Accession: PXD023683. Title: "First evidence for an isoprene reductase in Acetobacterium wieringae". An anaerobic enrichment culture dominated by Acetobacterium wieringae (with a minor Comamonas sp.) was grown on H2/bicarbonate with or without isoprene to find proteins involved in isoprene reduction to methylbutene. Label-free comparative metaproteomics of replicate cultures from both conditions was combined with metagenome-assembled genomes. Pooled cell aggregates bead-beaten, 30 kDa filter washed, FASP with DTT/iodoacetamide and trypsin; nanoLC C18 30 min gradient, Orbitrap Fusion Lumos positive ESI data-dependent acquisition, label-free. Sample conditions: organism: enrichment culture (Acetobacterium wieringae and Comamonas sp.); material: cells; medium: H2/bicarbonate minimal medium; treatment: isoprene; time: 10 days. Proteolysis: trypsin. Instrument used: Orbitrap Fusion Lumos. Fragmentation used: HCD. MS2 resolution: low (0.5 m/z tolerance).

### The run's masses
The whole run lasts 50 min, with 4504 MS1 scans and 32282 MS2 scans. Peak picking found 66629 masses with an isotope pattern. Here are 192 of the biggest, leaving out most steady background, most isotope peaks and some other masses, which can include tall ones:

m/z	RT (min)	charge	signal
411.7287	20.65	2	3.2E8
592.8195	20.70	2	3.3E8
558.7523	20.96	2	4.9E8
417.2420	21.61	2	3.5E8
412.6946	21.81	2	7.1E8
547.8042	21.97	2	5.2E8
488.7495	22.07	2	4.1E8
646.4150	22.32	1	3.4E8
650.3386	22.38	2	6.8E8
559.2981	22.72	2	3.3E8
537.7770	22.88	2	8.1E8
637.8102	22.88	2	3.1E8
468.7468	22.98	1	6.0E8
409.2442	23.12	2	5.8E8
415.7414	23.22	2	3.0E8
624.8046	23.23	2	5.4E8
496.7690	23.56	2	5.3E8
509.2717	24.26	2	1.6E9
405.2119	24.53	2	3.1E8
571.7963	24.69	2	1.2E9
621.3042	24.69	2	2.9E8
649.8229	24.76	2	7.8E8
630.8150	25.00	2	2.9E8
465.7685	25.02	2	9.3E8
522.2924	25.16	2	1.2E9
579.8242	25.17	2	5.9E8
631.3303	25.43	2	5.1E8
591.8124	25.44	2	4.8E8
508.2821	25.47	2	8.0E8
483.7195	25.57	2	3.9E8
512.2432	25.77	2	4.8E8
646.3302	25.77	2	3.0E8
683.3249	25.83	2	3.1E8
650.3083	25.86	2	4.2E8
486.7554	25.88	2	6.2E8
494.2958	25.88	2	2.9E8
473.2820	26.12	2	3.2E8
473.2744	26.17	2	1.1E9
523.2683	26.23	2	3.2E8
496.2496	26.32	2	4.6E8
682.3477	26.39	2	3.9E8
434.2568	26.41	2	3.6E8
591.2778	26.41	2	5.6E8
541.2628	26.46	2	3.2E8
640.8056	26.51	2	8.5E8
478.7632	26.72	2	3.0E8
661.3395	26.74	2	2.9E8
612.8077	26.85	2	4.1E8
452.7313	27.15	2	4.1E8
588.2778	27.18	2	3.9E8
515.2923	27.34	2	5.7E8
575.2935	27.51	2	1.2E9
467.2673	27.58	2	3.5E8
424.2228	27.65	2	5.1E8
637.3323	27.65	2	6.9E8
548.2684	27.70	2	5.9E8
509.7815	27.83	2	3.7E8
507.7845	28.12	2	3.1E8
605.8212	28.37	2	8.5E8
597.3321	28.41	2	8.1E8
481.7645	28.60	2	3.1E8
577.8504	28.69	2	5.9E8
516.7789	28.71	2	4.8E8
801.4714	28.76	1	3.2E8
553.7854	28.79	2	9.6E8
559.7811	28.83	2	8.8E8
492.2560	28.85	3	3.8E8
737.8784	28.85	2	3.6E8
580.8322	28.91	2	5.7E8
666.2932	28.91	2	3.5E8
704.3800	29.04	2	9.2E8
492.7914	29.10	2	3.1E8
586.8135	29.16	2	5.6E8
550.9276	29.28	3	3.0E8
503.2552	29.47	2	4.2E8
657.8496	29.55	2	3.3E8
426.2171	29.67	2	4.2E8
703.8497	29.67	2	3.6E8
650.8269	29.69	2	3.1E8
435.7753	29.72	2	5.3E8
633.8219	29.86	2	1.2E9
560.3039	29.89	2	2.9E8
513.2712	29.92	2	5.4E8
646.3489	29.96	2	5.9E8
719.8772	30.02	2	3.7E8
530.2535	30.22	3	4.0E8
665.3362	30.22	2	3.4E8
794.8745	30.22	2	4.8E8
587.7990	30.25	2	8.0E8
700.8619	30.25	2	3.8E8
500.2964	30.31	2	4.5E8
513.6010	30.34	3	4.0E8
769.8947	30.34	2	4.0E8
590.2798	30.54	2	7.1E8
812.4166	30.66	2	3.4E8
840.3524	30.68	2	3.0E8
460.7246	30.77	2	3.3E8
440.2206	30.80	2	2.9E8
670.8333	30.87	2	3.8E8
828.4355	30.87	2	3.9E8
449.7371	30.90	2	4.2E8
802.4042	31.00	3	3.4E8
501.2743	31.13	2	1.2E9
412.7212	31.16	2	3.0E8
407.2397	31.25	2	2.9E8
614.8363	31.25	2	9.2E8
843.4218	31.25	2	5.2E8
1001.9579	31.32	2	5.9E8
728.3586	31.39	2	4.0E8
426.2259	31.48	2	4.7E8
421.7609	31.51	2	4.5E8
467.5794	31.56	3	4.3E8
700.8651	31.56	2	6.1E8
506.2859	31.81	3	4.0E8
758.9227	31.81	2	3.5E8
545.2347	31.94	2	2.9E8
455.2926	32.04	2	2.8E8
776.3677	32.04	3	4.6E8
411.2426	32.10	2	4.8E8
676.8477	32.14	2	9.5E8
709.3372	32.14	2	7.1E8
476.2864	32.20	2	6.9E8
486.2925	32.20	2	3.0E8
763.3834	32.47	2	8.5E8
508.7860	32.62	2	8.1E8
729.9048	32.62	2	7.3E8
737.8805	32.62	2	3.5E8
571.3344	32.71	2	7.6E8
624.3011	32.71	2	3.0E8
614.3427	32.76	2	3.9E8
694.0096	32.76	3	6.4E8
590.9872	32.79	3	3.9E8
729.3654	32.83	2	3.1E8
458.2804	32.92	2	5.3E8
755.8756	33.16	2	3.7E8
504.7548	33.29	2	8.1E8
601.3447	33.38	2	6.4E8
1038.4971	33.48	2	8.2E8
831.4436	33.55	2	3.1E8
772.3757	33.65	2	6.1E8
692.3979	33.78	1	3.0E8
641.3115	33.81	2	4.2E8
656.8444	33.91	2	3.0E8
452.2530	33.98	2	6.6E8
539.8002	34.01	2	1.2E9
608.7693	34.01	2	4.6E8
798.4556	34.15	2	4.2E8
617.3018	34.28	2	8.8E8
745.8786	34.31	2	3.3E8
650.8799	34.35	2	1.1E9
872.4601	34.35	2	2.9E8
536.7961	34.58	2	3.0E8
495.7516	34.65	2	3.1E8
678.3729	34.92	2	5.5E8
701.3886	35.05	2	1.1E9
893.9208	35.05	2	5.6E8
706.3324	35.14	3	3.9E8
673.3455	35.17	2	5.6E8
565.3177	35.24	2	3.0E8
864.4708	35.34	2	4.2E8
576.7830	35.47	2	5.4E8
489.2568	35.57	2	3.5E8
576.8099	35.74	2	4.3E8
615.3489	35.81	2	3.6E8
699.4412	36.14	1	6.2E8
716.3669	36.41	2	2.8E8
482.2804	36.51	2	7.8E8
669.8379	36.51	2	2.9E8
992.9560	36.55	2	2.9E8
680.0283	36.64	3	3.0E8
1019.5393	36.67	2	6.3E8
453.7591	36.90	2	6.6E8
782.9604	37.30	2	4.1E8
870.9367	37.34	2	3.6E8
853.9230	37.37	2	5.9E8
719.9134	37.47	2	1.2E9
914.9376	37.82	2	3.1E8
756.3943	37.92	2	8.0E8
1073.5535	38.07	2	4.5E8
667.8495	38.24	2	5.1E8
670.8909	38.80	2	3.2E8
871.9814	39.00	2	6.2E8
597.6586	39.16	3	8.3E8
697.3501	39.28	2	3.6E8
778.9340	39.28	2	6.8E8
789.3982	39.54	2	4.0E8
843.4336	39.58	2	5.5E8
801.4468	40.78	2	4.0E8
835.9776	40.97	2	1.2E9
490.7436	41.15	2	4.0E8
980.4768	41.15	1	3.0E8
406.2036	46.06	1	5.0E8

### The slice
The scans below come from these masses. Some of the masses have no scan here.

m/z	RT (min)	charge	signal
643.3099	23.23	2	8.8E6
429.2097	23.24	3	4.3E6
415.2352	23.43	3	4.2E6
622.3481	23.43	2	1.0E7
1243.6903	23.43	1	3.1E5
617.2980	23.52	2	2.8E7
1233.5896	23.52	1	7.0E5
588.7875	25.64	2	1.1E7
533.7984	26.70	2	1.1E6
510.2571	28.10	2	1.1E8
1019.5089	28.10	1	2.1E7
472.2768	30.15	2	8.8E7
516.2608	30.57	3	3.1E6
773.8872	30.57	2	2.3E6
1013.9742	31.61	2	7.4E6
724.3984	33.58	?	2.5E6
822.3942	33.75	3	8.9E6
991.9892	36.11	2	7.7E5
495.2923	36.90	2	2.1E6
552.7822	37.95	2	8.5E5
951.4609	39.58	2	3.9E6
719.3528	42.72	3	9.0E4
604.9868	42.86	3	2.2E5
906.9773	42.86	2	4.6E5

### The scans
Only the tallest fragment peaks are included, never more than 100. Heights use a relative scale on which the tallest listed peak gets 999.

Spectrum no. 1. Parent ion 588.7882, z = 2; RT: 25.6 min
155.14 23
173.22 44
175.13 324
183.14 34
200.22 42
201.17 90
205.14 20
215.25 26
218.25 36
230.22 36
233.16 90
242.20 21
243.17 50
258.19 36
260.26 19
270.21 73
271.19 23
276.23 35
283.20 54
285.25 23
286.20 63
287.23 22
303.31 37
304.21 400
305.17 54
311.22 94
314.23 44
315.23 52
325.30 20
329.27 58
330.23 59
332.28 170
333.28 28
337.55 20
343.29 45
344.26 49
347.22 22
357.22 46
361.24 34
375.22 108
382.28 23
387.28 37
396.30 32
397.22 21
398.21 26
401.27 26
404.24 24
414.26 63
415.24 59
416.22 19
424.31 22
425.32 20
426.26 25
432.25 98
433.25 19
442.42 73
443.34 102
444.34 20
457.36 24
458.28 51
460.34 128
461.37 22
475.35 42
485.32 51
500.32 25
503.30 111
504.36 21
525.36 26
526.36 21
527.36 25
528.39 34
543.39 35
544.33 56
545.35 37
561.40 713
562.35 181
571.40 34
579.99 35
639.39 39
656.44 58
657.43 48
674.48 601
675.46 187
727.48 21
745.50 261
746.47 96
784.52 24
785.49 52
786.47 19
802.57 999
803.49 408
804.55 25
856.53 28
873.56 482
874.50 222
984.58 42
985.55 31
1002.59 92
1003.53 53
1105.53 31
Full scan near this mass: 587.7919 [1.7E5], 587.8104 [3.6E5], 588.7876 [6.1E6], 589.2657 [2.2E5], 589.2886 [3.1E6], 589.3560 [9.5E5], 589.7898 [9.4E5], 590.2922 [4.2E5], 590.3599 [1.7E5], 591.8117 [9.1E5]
Top hit: ACEAGAITQNAK, very high, 99%
Fragment ions: 218.25 = y2; 332.28 = y3; 460.34 = y4; 561.40 = y5; 674.48 = y6; 745.50 = y7; 802.57 = y8; 873.56 = y9; 1002.59 = y10; 1105.53 = y11; 175.13 = b2; 304.21 = b3; 375.22 = b4; 432.25 = b5; 503.30 = b6; 200.22 = y2-H2O; 201.17 = y2-NH3; 314.23 = y3-H2O; 315.23 = y3-NH3; 443.34 = y4-NH3; 543.39 = y5-H2O; 656.44 = y6-H2O; 727.48 = y7-H2O; 784.52 = y8-H2O; 785.49 = y8-NH3; 856.53 = y9-NH3; 984.58 = y10-H2O; 286.20 = b3-H2O; 357.22 = b4-H2O; 414.26 = b5-H2O; 485.32 = b6-H2O; 276.23 = a3; 347.22 = a4; 404.24 = a5; 433.25 = b5 isotope; 444.34 = y4-NH3 isotope; 461.37 = y4 isotope; 504.36 = b6 isotope; 562.35 = y5 isotope; 675.46 = y6 isotope; 746.47 = y7 isotope; 786.47 = y8-NH3 isotope; 803.49 = y8 isotope; 874.50 = y9 isotope; 1003.53 = y10 isotope

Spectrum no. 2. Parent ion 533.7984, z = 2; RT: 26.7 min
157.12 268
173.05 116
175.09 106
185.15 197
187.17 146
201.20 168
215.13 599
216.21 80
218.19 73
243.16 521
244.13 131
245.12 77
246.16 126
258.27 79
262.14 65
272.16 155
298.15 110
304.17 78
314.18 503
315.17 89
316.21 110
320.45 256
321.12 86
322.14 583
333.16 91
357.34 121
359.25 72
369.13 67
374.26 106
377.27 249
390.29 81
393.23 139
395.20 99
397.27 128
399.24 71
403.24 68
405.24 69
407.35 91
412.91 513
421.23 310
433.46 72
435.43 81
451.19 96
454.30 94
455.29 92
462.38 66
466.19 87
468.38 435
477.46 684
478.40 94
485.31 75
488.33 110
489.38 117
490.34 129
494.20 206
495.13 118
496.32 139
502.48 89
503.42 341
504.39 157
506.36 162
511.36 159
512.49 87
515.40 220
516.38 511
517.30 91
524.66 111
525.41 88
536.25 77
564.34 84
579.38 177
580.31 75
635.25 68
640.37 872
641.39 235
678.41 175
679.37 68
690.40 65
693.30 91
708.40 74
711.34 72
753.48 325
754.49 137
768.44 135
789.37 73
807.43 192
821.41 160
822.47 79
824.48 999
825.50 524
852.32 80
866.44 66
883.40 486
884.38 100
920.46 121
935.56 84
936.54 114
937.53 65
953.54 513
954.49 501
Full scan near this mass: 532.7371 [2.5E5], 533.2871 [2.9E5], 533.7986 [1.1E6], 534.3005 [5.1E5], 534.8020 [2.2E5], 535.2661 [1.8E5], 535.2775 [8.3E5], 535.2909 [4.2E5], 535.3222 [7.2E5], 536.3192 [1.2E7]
Top hit: IEAIHEQVK, very high, 99%
Fragment ions: 246.16 = y2; 374.26 = y3; 503.42 = y4; 640.37 = y5; 753.48 = y6; 377.27 = y6^2; 824.48 = y7; 412.91 = y7^2; 953.54 = y8; 477.46 = y8^2; 243.16 = b2; 314.18 = b3; 564.34 = b5; 693.30 = b6; 821.41 = b7; 920.46 = b8; 485.31 = y4-H2O; 807.43 = y7-NH3; 935.56 = y8-H2O; 936.54 = y8-NH3; 215.13 = a2; 399.24 = a4; 536.25 = a5; 641.39 = y5 isotope; 754.49 = y6 isotope; 822.47 = b7 isotope; 825.50 = y7 isotope; 937.53 = y8-NH3 isotope

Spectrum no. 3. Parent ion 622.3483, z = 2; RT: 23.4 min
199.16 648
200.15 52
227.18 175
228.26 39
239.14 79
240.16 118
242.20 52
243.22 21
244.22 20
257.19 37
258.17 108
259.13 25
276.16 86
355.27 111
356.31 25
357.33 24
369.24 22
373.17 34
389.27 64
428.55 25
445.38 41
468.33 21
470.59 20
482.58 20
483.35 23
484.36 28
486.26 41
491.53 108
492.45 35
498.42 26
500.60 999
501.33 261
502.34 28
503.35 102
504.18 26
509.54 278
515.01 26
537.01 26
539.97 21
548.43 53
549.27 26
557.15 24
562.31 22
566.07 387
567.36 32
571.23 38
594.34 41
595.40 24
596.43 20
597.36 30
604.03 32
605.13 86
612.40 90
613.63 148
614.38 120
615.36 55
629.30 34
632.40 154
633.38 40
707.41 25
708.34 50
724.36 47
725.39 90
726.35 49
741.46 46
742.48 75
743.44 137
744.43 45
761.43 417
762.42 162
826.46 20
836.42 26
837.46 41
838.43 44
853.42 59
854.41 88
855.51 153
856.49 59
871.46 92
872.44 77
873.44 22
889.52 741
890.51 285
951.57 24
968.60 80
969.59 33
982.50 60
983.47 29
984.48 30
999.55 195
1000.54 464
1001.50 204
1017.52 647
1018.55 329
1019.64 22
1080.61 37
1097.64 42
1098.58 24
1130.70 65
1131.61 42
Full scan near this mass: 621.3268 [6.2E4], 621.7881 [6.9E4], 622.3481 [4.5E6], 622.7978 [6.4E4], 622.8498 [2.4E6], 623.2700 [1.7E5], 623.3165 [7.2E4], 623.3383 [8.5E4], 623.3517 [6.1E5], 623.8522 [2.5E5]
Top hit: LIQKEENLEK, very high, 99%
Fragment ions: 276.16 = y2; 389.27 = y3; 503.35 = y4; 632.40 = y5; 761.43 = y6; 889.52 = y7; 1017.52 = y8; 509.54 = y8^2; 1130.70 = y9; 566.07 = y9^2; 227.18 = b2; 355.27 = b3; 483.35 = b4; 612.40 = b5; 741.46 = b6; 855.51 = b7; 968.60 = b8; 1097.64 = b9; 258.17 = y2-H2O; 486.26 = y4-NH3; 743.44 = y6-H2O; 871.46 = y7-H2O; 999.55 = y8-H2O; 1000.54 = y8-NH3; 594.34 = b5-H2O; 724.36 = b6-NH3; 837.46 = b7-H2O; 838.43 = b7-NH3; 951.57 = b8-NH3; 1080.61 = b9-NH3; 199.16 = a2; 613.63 = prec-H2O^2; 356.31 = b3 isotope; 504.18 = y4 isotope; 633.38 = y5 isotope; 762.42 = y6 isotope; 856.49 = b7 isotope; 890.51 = y7 isotope; 969.59 = b8 isotope; 1001.50 = y8-NH3 isotope; 1018.55 = y8 isotope; 1098.58 = b9 isotope; 1131.61 = y9 isotope

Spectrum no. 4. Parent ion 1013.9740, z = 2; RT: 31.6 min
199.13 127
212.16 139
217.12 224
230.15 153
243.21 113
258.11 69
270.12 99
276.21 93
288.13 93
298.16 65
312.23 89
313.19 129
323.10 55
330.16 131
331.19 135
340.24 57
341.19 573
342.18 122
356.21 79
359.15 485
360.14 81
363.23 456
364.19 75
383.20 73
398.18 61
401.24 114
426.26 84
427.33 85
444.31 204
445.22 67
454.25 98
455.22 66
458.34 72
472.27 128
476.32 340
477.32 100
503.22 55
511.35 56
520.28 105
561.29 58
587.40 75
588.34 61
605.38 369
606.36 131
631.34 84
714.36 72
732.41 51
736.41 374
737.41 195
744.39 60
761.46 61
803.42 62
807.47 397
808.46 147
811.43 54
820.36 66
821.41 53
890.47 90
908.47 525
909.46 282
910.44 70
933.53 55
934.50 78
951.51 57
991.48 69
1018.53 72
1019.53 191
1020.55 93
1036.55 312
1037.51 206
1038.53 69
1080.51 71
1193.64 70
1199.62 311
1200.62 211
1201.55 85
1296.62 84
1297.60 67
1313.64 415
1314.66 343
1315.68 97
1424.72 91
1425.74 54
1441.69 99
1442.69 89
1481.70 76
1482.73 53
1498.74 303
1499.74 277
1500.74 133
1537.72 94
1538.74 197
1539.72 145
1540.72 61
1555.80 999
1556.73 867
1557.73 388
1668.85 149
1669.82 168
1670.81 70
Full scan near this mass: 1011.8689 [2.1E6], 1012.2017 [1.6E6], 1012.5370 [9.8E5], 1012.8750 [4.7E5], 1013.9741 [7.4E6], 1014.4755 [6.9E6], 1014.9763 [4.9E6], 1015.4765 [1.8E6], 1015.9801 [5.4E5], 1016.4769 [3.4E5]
Top hit: AASEIGGQNYQTAMELSEK, very high, 99%
Fragment ions: 276.21 = y2; 363.23 = y3; 476.32 = y4; 605.38 = y5; 736.41 = y6; 807.47 = y7; 908.47 = y8; 1036.55 = y9; 1199.62 = y10; 1313.64 = y11; 1441.69 = y12; 1498.74 = y13; 1555.80 = y14; 1668.85 = y15; 230.15 = b3; 359.15 = b4; 472.27 = b5; 714.36 = b8; 991.48 = b10; 258.11 = y2-H2O; 458.34 = y4-H2O; 587.40 = y5-H2O; 1018.53 = y9-H2O; 1019.53 = y9-NH3; 1296.62 = y11-NH3; 1424.72 = y12-NH3; 1481.70 = y13-NH3; 1537.72 = y14-H2O; 1538.74 = y14-NH3; 212.16 = b3-H2O; 341.19 = b4-H2O; 454.25 = b5-H2O; 511.35 = b6-H2O; 811.43 = b9-NH3; 331.19 = a4; 444.31 = a5; 890.47 = y8-H2O or y16-H2O^2; 360.14 = b4 isotope; 364.19 = y3 isotope; 477.32 = y4 isotope; 606.36 = y5 isotope; 737.41 = y6 isotope; 808.46 = y7 isotope; 909.46 = y8 isotope; 1020.55 = y9-NH3 isotope; 1037.51 = y9 isotope; 1200.62 = y10 isotope; 1297.60 = y11-NH3 isotope; 1314.66 = y11 isotope; 1425.74 = y12-NH3 isotope; 1442.69 = y12 isotope; 1482.73 = y13-NH3 isotope; 1499.74 = y13 isotope; 1539.72 = y14-NH3 isotope; 1556.73 = y14 isotope; 1669.82 = y15 isotope

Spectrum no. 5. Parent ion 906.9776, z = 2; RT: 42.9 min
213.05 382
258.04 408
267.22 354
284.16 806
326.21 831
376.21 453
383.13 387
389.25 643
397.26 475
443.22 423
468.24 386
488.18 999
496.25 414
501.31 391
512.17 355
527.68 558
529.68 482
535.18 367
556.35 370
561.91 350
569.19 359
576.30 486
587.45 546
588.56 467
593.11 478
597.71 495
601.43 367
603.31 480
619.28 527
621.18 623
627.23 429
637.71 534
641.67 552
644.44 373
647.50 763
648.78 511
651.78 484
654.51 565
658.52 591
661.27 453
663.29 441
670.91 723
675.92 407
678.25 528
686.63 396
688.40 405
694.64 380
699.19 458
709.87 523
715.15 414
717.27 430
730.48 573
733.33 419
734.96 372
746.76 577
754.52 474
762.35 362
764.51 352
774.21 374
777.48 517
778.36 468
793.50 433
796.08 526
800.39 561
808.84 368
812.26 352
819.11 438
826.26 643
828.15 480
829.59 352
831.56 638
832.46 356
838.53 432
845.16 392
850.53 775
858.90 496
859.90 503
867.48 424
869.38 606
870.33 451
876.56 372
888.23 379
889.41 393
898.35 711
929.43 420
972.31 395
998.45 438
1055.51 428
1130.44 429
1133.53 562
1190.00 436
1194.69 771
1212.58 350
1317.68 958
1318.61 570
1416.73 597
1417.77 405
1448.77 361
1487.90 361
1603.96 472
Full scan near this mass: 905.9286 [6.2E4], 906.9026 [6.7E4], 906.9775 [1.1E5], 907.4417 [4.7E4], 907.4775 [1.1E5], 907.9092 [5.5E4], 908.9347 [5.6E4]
Top hit: LPDAVEDEIETIVLEK, very high, 98%
Fragment ions: 389.25 = y3; 488.18 = y4; 601.43 = y5; 831.56 = y7; 1317.68 = y11; 1416.73 = y12; 1487.90 = y13; 850.53 = y15^2; 326.21 = b3; 397.26 = b4; 496.25 = b5; 869.38 = b8; 1212.58 = b11; 898.35 = prec-H2O^2; 832.46 = y7 isotope; 1318.61 = y11 isotope; 1417.77 = y12 isotope

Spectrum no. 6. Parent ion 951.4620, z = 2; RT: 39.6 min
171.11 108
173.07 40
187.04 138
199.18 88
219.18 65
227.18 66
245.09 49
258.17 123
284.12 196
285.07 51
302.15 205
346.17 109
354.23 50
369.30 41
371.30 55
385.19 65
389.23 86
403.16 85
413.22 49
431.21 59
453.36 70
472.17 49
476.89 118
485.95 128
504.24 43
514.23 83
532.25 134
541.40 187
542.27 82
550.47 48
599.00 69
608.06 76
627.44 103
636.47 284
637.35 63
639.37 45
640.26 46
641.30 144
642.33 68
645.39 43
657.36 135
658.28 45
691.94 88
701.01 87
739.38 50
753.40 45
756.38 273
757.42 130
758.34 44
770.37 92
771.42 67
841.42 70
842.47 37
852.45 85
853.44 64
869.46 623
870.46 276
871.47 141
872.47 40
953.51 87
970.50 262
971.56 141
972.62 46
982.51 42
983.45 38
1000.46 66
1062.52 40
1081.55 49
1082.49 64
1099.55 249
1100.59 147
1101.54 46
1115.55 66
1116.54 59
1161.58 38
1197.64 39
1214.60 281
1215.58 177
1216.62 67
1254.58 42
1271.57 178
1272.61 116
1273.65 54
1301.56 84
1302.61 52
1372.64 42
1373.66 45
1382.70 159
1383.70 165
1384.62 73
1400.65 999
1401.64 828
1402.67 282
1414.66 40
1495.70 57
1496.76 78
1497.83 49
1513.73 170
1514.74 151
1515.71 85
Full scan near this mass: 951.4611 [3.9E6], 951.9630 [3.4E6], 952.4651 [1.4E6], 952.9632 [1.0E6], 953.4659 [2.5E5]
Top hit: VPAANGMDITEDGEIIGLS, very high, 98%
Fragment ions: 219.18 = y2; 389.23 = y4; 453.36 = b5; 641.30 = b7; 756.38 = b8; 869.46 = b9; 970.50 = b10; 1099.55 = b11; 1214.60 = b12; 1271.57 = b13; 1400.65 = b14; 1513.73 = b15; 258.17 = y3-H2O; 371.30 = y4-H2O; 739.38 = b8-NH3; 852.45 = b9-NH3; 953.51 = b10-NH3; 1081.55 = b11-H2O; 1082.49 = b11-NH3; 1197.64 = b12-NH3; 1254.58 = b13-NH3; 1382.70 = b14-H2O; 1383.70 = b14-NH3; 1495.70 = b15-H2O; 1496.76 = b15-NH3; 841.42 = a9; 1372.64 = a14; 642.33 = b7 isotope; 757.42 = b8 isotope; 870.46 = b9 isotope; 971.56 = b10 isotope; 1100.59 = b11 isotope; 1215.58 = b12 isotope; 1272.61 = b13 isotope; 1384.62 = b14-NH3 isotope; 1401.64 = b14 isotope; 1497.83 = b15-NH3 isotope; 1514.74 = b15 isotope

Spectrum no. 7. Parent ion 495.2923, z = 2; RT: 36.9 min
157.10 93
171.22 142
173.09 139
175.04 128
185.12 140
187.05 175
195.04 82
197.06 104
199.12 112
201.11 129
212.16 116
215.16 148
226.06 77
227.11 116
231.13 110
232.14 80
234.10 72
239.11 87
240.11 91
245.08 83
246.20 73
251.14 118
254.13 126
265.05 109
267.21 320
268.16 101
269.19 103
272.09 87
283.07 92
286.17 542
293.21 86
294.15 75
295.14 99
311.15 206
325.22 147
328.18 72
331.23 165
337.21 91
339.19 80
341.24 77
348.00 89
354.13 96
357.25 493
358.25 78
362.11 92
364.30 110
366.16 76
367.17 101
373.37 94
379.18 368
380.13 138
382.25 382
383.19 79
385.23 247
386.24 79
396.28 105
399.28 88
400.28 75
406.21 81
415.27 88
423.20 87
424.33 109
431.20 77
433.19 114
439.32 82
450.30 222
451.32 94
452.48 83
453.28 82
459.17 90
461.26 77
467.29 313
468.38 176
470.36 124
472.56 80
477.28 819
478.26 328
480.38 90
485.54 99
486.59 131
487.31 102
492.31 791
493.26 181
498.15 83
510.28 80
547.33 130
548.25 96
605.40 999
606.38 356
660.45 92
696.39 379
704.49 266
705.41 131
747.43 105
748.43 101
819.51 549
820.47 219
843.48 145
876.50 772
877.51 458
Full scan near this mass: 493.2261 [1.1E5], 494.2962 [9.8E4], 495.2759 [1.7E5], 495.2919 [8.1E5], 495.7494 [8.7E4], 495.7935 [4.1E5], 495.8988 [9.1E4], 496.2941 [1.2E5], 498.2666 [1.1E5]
Top hit: LGDVILFGR, very high, 99%
Fragment ions: 175.04 = y1; 232.14 = y2; 379.18 = y3; 492.31 = y4; 605.40 = y5; 704.49 = y6; 819.51 = y7; 876.50 = y8; 171.22 = b2; 286.17 = b3; 385.23 = b4; 157.10 = y1-H2O; 215.16 = y2-NH3; 367.17 = b4-H2O; 486.59 = prec-H2O^2; 386.24 = b4 isotope; 493.26 = y4 isotope; 606.38 = y5 isotope; 705.41 = y6 isotope; 820.47 = y7 isotope; 877.51 = y8 isotope

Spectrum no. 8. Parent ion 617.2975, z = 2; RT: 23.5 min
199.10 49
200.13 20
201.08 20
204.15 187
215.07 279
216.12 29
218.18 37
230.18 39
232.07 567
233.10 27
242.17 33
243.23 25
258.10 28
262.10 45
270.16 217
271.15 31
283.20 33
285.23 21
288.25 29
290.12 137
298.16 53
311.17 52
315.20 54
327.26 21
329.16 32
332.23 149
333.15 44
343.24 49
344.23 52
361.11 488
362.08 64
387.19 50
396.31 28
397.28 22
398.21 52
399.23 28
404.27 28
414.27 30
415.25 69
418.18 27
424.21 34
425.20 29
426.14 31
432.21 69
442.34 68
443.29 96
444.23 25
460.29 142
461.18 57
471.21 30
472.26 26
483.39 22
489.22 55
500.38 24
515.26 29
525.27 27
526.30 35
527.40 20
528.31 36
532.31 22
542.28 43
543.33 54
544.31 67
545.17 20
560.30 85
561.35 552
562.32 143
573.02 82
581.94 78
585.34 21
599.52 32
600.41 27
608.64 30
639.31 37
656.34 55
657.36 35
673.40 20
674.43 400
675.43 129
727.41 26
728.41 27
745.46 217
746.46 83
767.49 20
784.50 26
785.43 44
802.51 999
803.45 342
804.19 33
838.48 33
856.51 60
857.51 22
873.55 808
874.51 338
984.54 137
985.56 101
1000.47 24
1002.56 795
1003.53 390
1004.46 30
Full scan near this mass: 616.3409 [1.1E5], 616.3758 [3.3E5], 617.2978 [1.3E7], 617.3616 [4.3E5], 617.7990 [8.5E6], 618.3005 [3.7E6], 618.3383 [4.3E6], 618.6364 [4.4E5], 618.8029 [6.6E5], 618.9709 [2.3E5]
Compared with scan 1, this peptide measures about 57.02 Da heavier. Shared peaks include that scan's y3, y4, y5, y6, y7, y8, y9 and y10. Shifted by that mass: that scan's b2 to 232.07, b3 to 361.11, b4 to 432.21, b5 to 489.22, b6 to 560.30.
Top hit: AC[+57.0215]EAGAITQNAK, very high, 99%
Fragment ions: 218.18 = y2; 332.23 = y3; 460.29 = y4; 561.35 = y5; 674.43 = y6; 745.46 = y7; 802.51 = y8; 873.55 = y9; 1002.56 = y10; 232.07 = b2; 361.11 = b3; 432.21 = b4; 489.22 = b5; 560.30 = b6; 673.40 = b7; 315.20 = y3-NH3; 443.29 = y4-NH3; 543.33 = y5-H2O; 544.31 = y5-NH3; 727.41 = y7-H2O; 728.41 = y7-NH3; 784.50 = y8-H2O; 785.43 = y8-NH3; 856.51 = y9-NH3; 984.54 = y10-H2O; 573.02 = y11-H2O^2; 215.07 = b2-NH3; 343.24 = b3-H2O; 414.27 = b4-H2O; 471.21 = b5-H2O; 542.28 = b6-H2O; 204.15 = a2; 404.27 = a4; 362.08 = b3 isotope; 444.23 = y4-NH3 isotope; 545.17 = y5-NH3 isotope; 562.32 = y5 isotope; 675.43 = y6 isotope; 746.46 = y7 isotope; 803.45 = y8 isotope; 857.51 = y9-NH3 isotope; 874.51 = y9 isotope; 1003.53 = y10 isotope

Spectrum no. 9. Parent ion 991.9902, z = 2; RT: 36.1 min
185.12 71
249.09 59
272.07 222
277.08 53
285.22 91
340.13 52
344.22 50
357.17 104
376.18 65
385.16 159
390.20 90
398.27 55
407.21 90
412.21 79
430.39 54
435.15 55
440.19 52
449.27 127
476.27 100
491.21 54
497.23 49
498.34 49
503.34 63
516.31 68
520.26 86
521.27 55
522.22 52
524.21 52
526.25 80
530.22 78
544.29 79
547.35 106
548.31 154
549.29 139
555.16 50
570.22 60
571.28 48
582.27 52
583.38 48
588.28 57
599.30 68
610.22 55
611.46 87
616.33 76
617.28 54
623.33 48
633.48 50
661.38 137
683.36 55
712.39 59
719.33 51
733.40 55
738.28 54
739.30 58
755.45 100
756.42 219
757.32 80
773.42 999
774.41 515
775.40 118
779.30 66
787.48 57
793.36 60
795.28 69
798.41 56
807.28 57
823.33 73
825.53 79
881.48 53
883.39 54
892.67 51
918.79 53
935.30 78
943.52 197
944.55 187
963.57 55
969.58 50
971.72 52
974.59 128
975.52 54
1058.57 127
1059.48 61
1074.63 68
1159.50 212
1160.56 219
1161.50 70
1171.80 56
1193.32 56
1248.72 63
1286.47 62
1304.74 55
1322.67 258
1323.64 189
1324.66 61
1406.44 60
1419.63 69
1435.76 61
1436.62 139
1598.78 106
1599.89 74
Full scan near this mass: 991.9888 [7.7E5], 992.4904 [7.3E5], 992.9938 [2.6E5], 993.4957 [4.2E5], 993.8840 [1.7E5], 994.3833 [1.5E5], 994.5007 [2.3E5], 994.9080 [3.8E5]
Top hit: GDVIYLYTDGIPEANNTK, very high, 99%
Fragment ions: 476.27 = y4; 547.35 = y5; 773.42 = y7; 943.52 = y9; 1058.57 = y10; 1159.50 = y11; 1322.67 = y12; 1435.76 = y13; 1598.78 = y14; 963.57 = y17^2; 272.07 = b3; 385.16 = b4; 548.31 = b5; 661.38 = b6; 1436.62 = b13; 344.22 = y3-H2O; 755.45 = y7-H2O; 756.42 = y7-NH3; 357.17 = a4; 520.26 = a5; 633.48 = a6; 757.32 = y7-NH3 isotope; 774.41 = y7 isotope; 1059.48 = y10 isotope; 1323.64 = y12 isotope; 1599.89 = y14 isotope

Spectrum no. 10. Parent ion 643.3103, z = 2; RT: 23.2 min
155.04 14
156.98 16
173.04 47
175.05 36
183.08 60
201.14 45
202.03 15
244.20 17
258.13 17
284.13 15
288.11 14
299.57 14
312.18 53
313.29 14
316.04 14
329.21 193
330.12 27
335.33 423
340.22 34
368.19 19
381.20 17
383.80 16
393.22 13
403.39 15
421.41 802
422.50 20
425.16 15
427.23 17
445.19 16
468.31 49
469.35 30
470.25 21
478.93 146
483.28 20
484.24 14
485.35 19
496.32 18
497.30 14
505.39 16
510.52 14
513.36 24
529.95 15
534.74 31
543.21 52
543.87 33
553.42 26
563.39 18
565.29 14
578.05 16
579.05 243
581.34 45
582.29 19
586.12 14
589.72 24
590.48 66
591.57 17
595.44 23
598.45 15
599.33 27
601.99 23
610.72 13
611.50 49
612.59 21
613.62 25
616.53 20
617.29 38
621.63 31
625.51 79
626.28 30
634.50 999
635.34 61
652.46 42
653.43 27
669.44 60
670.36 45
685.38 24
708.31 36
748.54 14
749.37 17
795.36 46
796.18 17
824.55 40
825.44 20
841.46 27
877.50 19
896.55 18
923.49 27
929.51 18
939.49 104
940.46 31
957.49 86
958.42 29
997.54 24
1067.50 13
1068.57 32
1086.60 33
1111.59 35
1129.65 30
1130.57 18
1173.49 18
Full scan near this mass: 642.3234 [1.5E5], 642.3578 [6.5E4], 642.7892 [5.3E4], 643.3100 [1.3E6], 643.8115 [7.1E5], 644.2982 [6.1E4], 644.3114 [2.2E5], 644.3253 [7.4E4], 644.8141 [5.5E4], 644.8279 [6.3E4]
Top hit: EAEDGDALRPGR, very high, 99%
Fragment ions: 175.05 = y1; 329.21 = y3; 669.44 = y6; 335.33 = y6^2; 841.46 = y8; 421.41 = y8^2; 478.93 = y9^2; 579.05 = y11^2; 201.14 = b2; 617.29 = b6; 957.49 = b9; 1111.59 = b11; 468.31 = y4-NH3; 581.34 = y5-NH3; 652.46 = y6-NH3; 824.55 = y8-NH3; 1068.57 = y10-NH3; 183.08 = b2-H2O; 599.33 = b6-H2O; 173.04 = a2; 939.49 = b9-H2O or y9-NH3; 634.50 = prec-H2O^2; 582.29 = y5-NH3 isotope; 825.44 = y8-NH3 isotope; 958.42 = b9 isotope

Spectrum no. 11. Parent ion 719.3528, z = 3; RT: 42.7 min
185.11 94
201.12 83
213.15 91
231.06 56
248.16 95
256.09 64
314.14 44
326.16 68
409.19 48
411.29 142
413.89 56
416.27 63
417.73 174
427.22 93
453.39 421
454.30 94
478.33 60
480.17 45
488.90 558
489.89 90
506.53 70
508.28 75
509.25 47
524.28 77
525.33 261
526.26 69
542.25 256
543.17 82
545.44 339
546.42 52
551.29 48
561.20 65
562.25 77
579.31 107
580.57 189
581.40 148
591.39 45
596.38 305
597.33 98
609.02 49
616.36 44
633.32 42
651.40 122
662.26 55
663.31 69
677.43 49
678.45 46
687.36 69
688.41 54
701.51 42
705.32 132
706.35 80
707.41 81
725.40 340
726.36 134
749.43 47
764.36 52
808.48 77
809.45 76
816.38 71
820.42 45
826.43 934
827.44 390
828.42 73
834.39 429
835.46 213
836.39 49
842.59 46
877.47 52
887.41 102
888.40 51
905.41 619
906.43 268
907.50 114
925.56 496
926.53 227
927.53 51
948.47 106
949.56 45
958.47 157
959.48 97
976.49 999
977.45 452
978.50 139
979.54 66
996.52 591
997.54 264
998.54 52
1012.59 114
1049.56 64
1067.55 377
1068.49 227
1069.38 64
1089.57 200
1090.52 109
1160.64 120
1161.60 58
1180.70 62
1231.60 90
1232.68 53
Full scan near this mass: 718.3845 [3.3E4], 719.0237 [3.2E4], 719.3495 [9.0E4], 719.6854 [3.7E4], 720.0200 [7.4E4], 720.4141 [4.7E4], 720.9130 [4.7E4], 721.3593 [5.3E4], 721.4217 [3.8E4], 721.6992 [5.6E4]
Top hit: PDLTDYEAALAAVTEANYTK, very high, 99%
Fragment ions: 248.16 = y2; 411.29 = y3; 525.33 = y4; 596.38 = y5; 725.40 = y6; 826.43 = y7; 925.56 = y8; 996.52 = y9; 1067.55 = y10; 1180.70 = y11; 213.15 = b2; 326.16 = b3; 427.22 = b4; 542.25 = b5; 705.32 = b6; 834.39 = b7; 417.73 = b7^2; 905.41 = b8; 453.39 = b8^2; 976.49 = b9; 488.90 = b9^2; 1089.57 = b10; 545.44 = b10^2; 1160.64 = b11; 1231.60 = b12; 616.36 = b12^2; 508.28 = y4-NH3; 579.31 = y5-NH3; 1049.56 = y10-H2O; 524.28 = b5-H2O; 687.36 = b6-H2O; 887.41 = b8-H2O; 958.47 = b9-H2O; 185.11 = a2; 877.47 = a8; 948.47 = a9; 707.41 = y6-H2O or b14-H2O^2; 526.26 = y4 isotope; 543.17 = b5 isotope; 597.33 = y5 isotope; 706.35 = b6 isotope; 827.44 = y7 isotope; 835.46 = b7 isotope; 888.40 = b8-H2O isotope; 906.43 = b8 isotope; 926.53 = y8 isotope; 959.48 = b9-H2O isotope; 977.45 = b9 isotope; 997.54 = y9 isotope; 1068.49 = y10 isotope; 1090.52 = b10 isotope; 1161.60 = b11 isotope; 1232.68 = b12 isotope

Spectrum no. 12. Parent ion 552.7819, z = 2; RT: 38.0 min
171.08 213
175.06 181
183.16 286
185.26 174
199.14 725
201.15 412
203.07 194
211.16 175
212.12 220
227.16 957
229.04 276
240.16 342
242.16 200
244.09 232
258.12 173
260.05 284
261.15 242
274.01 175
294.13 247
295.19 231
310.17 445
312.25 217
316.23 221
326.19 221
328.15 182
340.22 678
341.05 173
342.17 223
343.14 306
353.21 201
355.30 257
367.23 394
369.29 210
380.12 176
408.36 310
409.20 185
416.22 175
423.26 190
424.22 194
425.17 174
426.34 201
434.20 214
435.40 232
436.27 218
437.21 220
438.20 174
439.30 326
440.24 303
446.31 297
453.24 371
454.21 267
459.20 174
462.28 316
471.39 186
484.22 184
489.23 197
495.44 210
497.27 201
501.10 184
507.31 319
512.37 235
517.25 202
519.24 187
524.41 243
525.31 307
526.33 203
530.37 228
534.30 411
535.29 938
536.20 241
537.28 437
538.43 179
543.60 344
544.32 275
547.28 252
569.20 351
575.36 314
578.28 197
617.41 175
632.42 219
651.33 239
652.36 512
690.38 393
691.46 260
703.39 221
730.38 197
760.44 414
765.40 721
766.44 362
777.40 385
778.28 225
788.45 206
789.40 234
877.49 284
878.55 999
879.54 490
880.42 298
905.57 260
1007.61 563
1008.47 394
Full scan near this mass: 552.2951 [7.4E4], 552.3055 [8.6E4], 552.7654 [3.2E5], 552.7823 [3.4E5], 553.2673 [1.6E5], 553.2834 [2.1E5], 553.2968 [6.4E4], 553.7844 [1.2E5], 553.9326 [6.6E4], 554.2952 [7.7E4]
Top hit: [-17.0265]-QDLNDLIYK, very high, 99%
Fragment ions: 310.17 = y2; 423.26 = y3; 651.33 = y5; 326.19 = y5^2; 765.40 = y6; 878.55 = y7; 497.27 = y8^2; 227.16 = b2; 340.22 = b3; 569.20 = b5; 437.21 = b4-NH3; 777.40 = b7-H2O; 199.14 = a2; 312.25 = a3; 543.60 = prec-H2O^2; 766.44 = y6 isotope; 778.28 = b7-H2O isotope; 879.54 = y7 isotope

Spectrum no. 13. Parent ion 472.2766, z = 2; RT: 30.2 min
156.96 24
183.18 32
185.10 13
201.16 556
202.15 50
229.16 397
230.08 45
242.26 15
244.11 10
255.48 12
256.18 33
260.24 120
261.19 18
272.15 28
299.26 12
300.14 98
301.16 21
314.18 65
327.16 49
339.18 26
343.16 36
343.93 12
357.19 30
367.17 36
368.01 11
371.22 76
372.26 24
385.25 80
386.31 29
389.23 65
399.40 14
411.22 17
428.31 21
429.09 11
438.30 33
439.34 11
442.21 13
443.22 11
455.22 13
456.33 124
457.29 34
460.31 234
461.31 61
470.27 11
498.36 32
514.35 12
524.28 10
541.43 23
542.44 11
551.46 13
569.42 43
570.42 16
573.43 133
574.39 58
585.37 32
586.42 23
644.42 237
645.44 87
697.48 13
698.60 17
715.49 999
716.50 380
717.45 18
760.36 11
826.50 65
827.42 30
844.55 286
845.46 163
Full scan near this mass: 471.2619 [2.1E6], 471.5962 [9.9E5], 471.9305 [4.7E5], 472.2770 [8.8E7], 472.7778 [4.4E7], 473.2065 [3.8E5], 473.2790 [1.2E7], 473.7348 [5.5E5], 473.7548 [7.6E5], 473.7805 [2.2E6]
Top hit: VEAAIAELK, very high, 99%
Fragment ions: 260.24 = y2; 389.23 = y3; 460.31 = y4; 573.43 = y5; 644.42 = y6; 715.49 = y7; 844.55 = y8; 229.16 = b2; 300.14 = b3; 826.50 = y8-H2O; 201.16 = a2; 272.15 = a3; 456.33 = a5; 461.31 = y4 isotope; 574.39 = y5 isotope; 645.44 = y6 isotope; 716.50 = y7 isotope; 845.46 = y8 isotope

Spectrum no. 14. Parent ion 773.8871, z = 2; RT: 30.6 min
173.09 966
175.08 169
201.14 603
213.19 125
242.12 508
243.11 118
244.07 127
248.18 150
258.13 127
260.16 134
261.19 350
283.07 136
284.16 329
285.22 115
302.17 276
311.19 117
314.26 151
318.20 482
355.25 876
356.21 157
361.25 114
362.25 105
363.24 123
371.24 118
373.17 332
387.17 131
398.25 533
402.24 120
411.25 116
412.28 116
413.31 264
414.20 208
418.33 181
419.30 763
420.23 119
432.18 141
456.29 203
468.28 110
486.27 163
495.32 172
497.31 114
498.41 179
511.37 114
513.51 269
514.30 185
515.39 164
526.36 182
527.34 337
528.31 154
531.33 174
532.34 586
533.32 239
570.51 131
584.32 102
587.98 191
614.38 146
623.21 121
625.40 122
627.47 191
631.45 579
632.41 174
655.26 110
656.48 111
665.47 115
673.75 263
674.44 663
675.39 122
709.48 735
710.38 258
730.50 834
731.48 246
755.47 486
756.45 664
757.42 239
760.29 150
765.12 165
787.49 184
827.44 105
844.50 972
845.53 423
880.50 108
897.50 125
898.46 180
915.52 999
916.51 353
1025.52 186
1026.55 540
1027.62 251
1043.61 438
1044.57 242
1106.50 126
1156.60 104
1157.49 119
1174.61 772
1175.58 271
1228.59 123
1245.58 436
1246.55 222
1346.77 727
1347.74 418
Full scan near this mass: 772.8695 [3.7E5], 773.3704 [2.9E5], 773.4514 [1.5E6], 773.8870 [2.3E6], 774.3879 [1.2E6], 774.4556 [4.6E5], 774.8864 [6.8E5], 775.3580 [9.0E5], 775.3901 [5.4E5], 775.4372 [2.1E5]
Top hit: TVTAMQAGIFEHNK, very high, 99%
Fragment ions: 261.19 = y2; 398.25 = y3; 527.34 = y4; 674.44 = y5; 787.49 = y6; 844.50 = y7; 915.52 = y8; 1043.61 = y9; 1174.61 = y10; 587.98 = y10^2; 1245.58 = y11; 1346.77 = y12; 201.14 = b2; 302.17 = b3; 373.17 = b4; 827.44 = y7-NH3; 897.50 = y8-H2O; 898.46 = y8-NH3; 1025.52 = y9-H2O; 1156.60 = y10-H2O; 1228.59 = y11-NH3; 284.16 = b3-H2O; 355.25 = b4-H2O; 486.27 = b5-H2O; 614.38 = b6-H2O; 173.09 = a2; 765.12 = prec-H2O^2; 356.21 = b4-H2O isotope; 528.31 = y4 isotope; 675.39 = y5 isotope; 845.53 = y7 isotope; 916.51 = y8 isotope; 1044.57 = y9 isotope; 1175.58 = y10 isotope; 1246.55 = y11 isotope; 1347.74 = y12 isotope

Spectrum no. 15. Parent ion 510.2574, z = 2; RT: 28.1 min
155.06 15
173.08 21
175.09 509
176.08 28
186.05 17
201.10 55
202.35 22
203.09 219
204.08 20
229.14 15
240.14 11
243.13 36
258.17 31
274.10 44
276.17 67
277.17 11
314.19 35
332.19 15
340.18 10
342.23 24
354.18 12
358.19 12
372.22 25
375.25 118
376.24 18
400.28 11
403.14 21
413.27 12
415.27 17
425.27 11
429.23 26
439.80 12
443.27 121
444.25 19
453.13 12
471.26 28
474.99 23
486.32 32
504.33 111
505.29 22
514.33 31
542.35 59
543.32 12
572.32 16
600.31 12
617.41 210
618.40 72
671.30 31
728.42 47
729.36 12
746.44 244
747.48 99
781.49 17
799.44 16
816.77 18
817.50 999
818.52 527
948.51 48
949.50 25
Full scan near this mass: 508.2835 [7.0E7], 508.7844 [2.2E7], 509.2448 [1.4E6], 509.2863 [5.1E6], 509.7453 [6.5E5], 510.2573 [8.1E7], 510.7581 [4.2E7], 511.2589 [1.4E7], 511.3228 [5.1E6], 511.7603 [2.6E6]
Top hit: AMAEIEVEK, very high, 99%
Fragment ions: 276.17 = y2; 375.25 = y3; 504.33 = y4; 617.41 = y5; 746.44 = y6; 817.50 = y7; 948.51 = y8; 474.99 = y8^2; 203.09 = b2; 274.10 = b3; 403.14 = b4; 258.17 = y2-H2O; 486.32 = y4-H2O; 728.42 = y6-H2O; 175.09 = a2; 376.24 = y3 isotope; 505.29 = y4 isotope; 618.40 = y5 isotope; 747.48 = y6 isotope; 818.52 = y7 isotope; 949.50 = y8 isotope

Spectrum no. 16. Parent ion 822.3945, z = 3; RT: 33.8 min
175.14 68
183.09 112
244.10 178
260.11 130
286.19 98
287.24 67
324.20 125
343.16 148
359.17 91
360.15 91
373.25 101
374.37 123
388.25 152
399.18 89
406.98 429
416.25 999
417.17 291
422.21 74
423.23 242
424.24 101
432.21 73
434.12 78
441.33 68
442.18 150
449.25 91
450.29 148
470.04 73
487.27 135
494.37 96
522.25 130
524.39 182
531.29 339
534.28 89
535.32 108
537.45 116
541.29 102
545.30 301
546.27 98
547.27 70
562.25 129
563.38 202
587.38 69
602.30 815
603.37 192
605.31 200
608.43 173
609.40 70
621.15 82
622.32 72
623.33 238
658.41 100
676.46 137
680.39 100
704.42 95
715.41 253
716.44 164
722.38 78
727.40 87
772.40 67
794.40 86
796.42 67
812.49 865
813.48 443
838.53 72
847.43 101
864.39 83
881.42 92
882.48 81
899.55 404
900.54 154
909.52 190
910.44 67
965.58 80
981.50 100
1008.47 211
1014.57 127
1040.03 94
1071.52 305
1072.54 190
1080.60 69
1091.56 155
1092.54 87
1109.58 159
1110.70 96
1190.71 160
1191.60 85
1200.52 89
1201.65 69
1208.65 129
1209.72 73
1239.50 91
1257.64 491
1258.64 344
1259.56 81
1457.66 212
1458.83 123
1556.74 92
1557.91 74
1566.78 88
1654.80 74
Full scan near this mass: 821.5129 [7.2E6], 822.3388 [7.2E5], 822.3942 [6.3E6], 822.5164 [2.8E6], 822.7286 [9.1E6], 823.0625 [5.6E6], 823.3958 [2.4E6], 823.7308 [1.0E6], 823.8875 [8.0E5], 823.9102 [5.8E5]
Top hit: GSNEVVWHVTVGEGDSPIADGPSR, very high, 99%
Fragment ions: 175.14 = y1; 359.17 = y3; 416.25 = y4; 531.29 = y5; 602.30 = y6; 715.41 = y7; 812.49 = y8; 406.98 = y8^2; 899.55 = y9; 450.29 = y9^2; 1014.57 = y10; 1071.52 = y11; 1200.52 = y12; 1257.64 = y13; 1457.66 = y15; 1556.74 = y16; 847.43 = y17^2; 388.25 = b4; 487.27 = b5; 772.40 = b7; 909.52 = b8; 1008.47 = b9; 1109.58 = b10; 1208.65 = b11; 1566.78 = b15; 794.40 = y8-H2O; 838.53 = y17-H2O^2; 1091.56 = b10-H2O; 1190.71 = b11-H2O; 244.10 = y2-H2O or b5^2; 881.42 = a8 or y9-H2O; 417.17 = y4 isotope; 603.37 = y6 isotope; 813.48 = y8 isotope; 900.54 = y9 isotope; 910.44 = b8 isotope; 1072.54 = y11 isotope; 1110.70 = b10 isotope; 1201.65 = y12 isotope; 1209.72 = b11 isotope; 1258.64 = y13 isotope; 1458.83 = y15 isotope; 1557.91 = y16 isotope

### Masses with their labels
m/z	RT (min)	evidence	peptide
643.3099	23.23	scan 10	EAEDGDALRPGR
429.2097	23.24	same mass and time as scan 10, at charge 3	EAEDGDALRPGR
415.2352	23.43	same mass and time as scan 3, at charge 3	LIQKEENLEK
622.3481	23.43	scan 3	LIQKEENLEK
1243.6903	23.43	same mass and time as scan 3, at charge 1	LIQKEENLEK
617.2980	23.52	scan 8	AC[+57.0215]EAGAITQNAK
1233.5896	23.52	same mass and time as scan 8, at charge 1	AC[+57.0215]EAGAITQNAK
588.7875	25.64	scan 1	ACEAGAITQNAK
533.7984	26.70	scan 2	IEAIHEQVK
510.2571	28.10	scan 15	AMAEIEVEK
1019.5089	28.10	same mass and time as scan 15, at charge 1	AMAEIEVEK
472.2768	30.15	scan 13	VEAAIAELK
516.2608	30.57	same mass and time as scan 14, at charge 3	TVTAMQAGIFEHNK
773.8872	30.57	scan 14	TVTAMQAGIFEHNK
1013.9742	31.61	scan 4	AASEIGGQNYQTAMELSEK
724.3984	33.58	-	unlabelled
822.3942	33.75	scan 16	GSNEVVWHVTVGEGDSPIADGPSR
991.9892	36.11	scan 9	GDVIYLYTDGIPEANNTK
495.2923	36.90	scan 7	LGDVILFGR
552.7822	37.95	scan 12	[-17.0265]-QDLNDLIYK
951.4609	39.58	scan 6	VPAANGMDITEDGEIIGLS
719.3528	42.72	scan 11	PDLTDYEAALAAVTEANYTK
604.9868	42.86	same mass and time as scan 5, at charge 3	LPDAVEDEIETIVLEK
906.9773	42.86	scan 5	LPDAVEDEIETIVLEK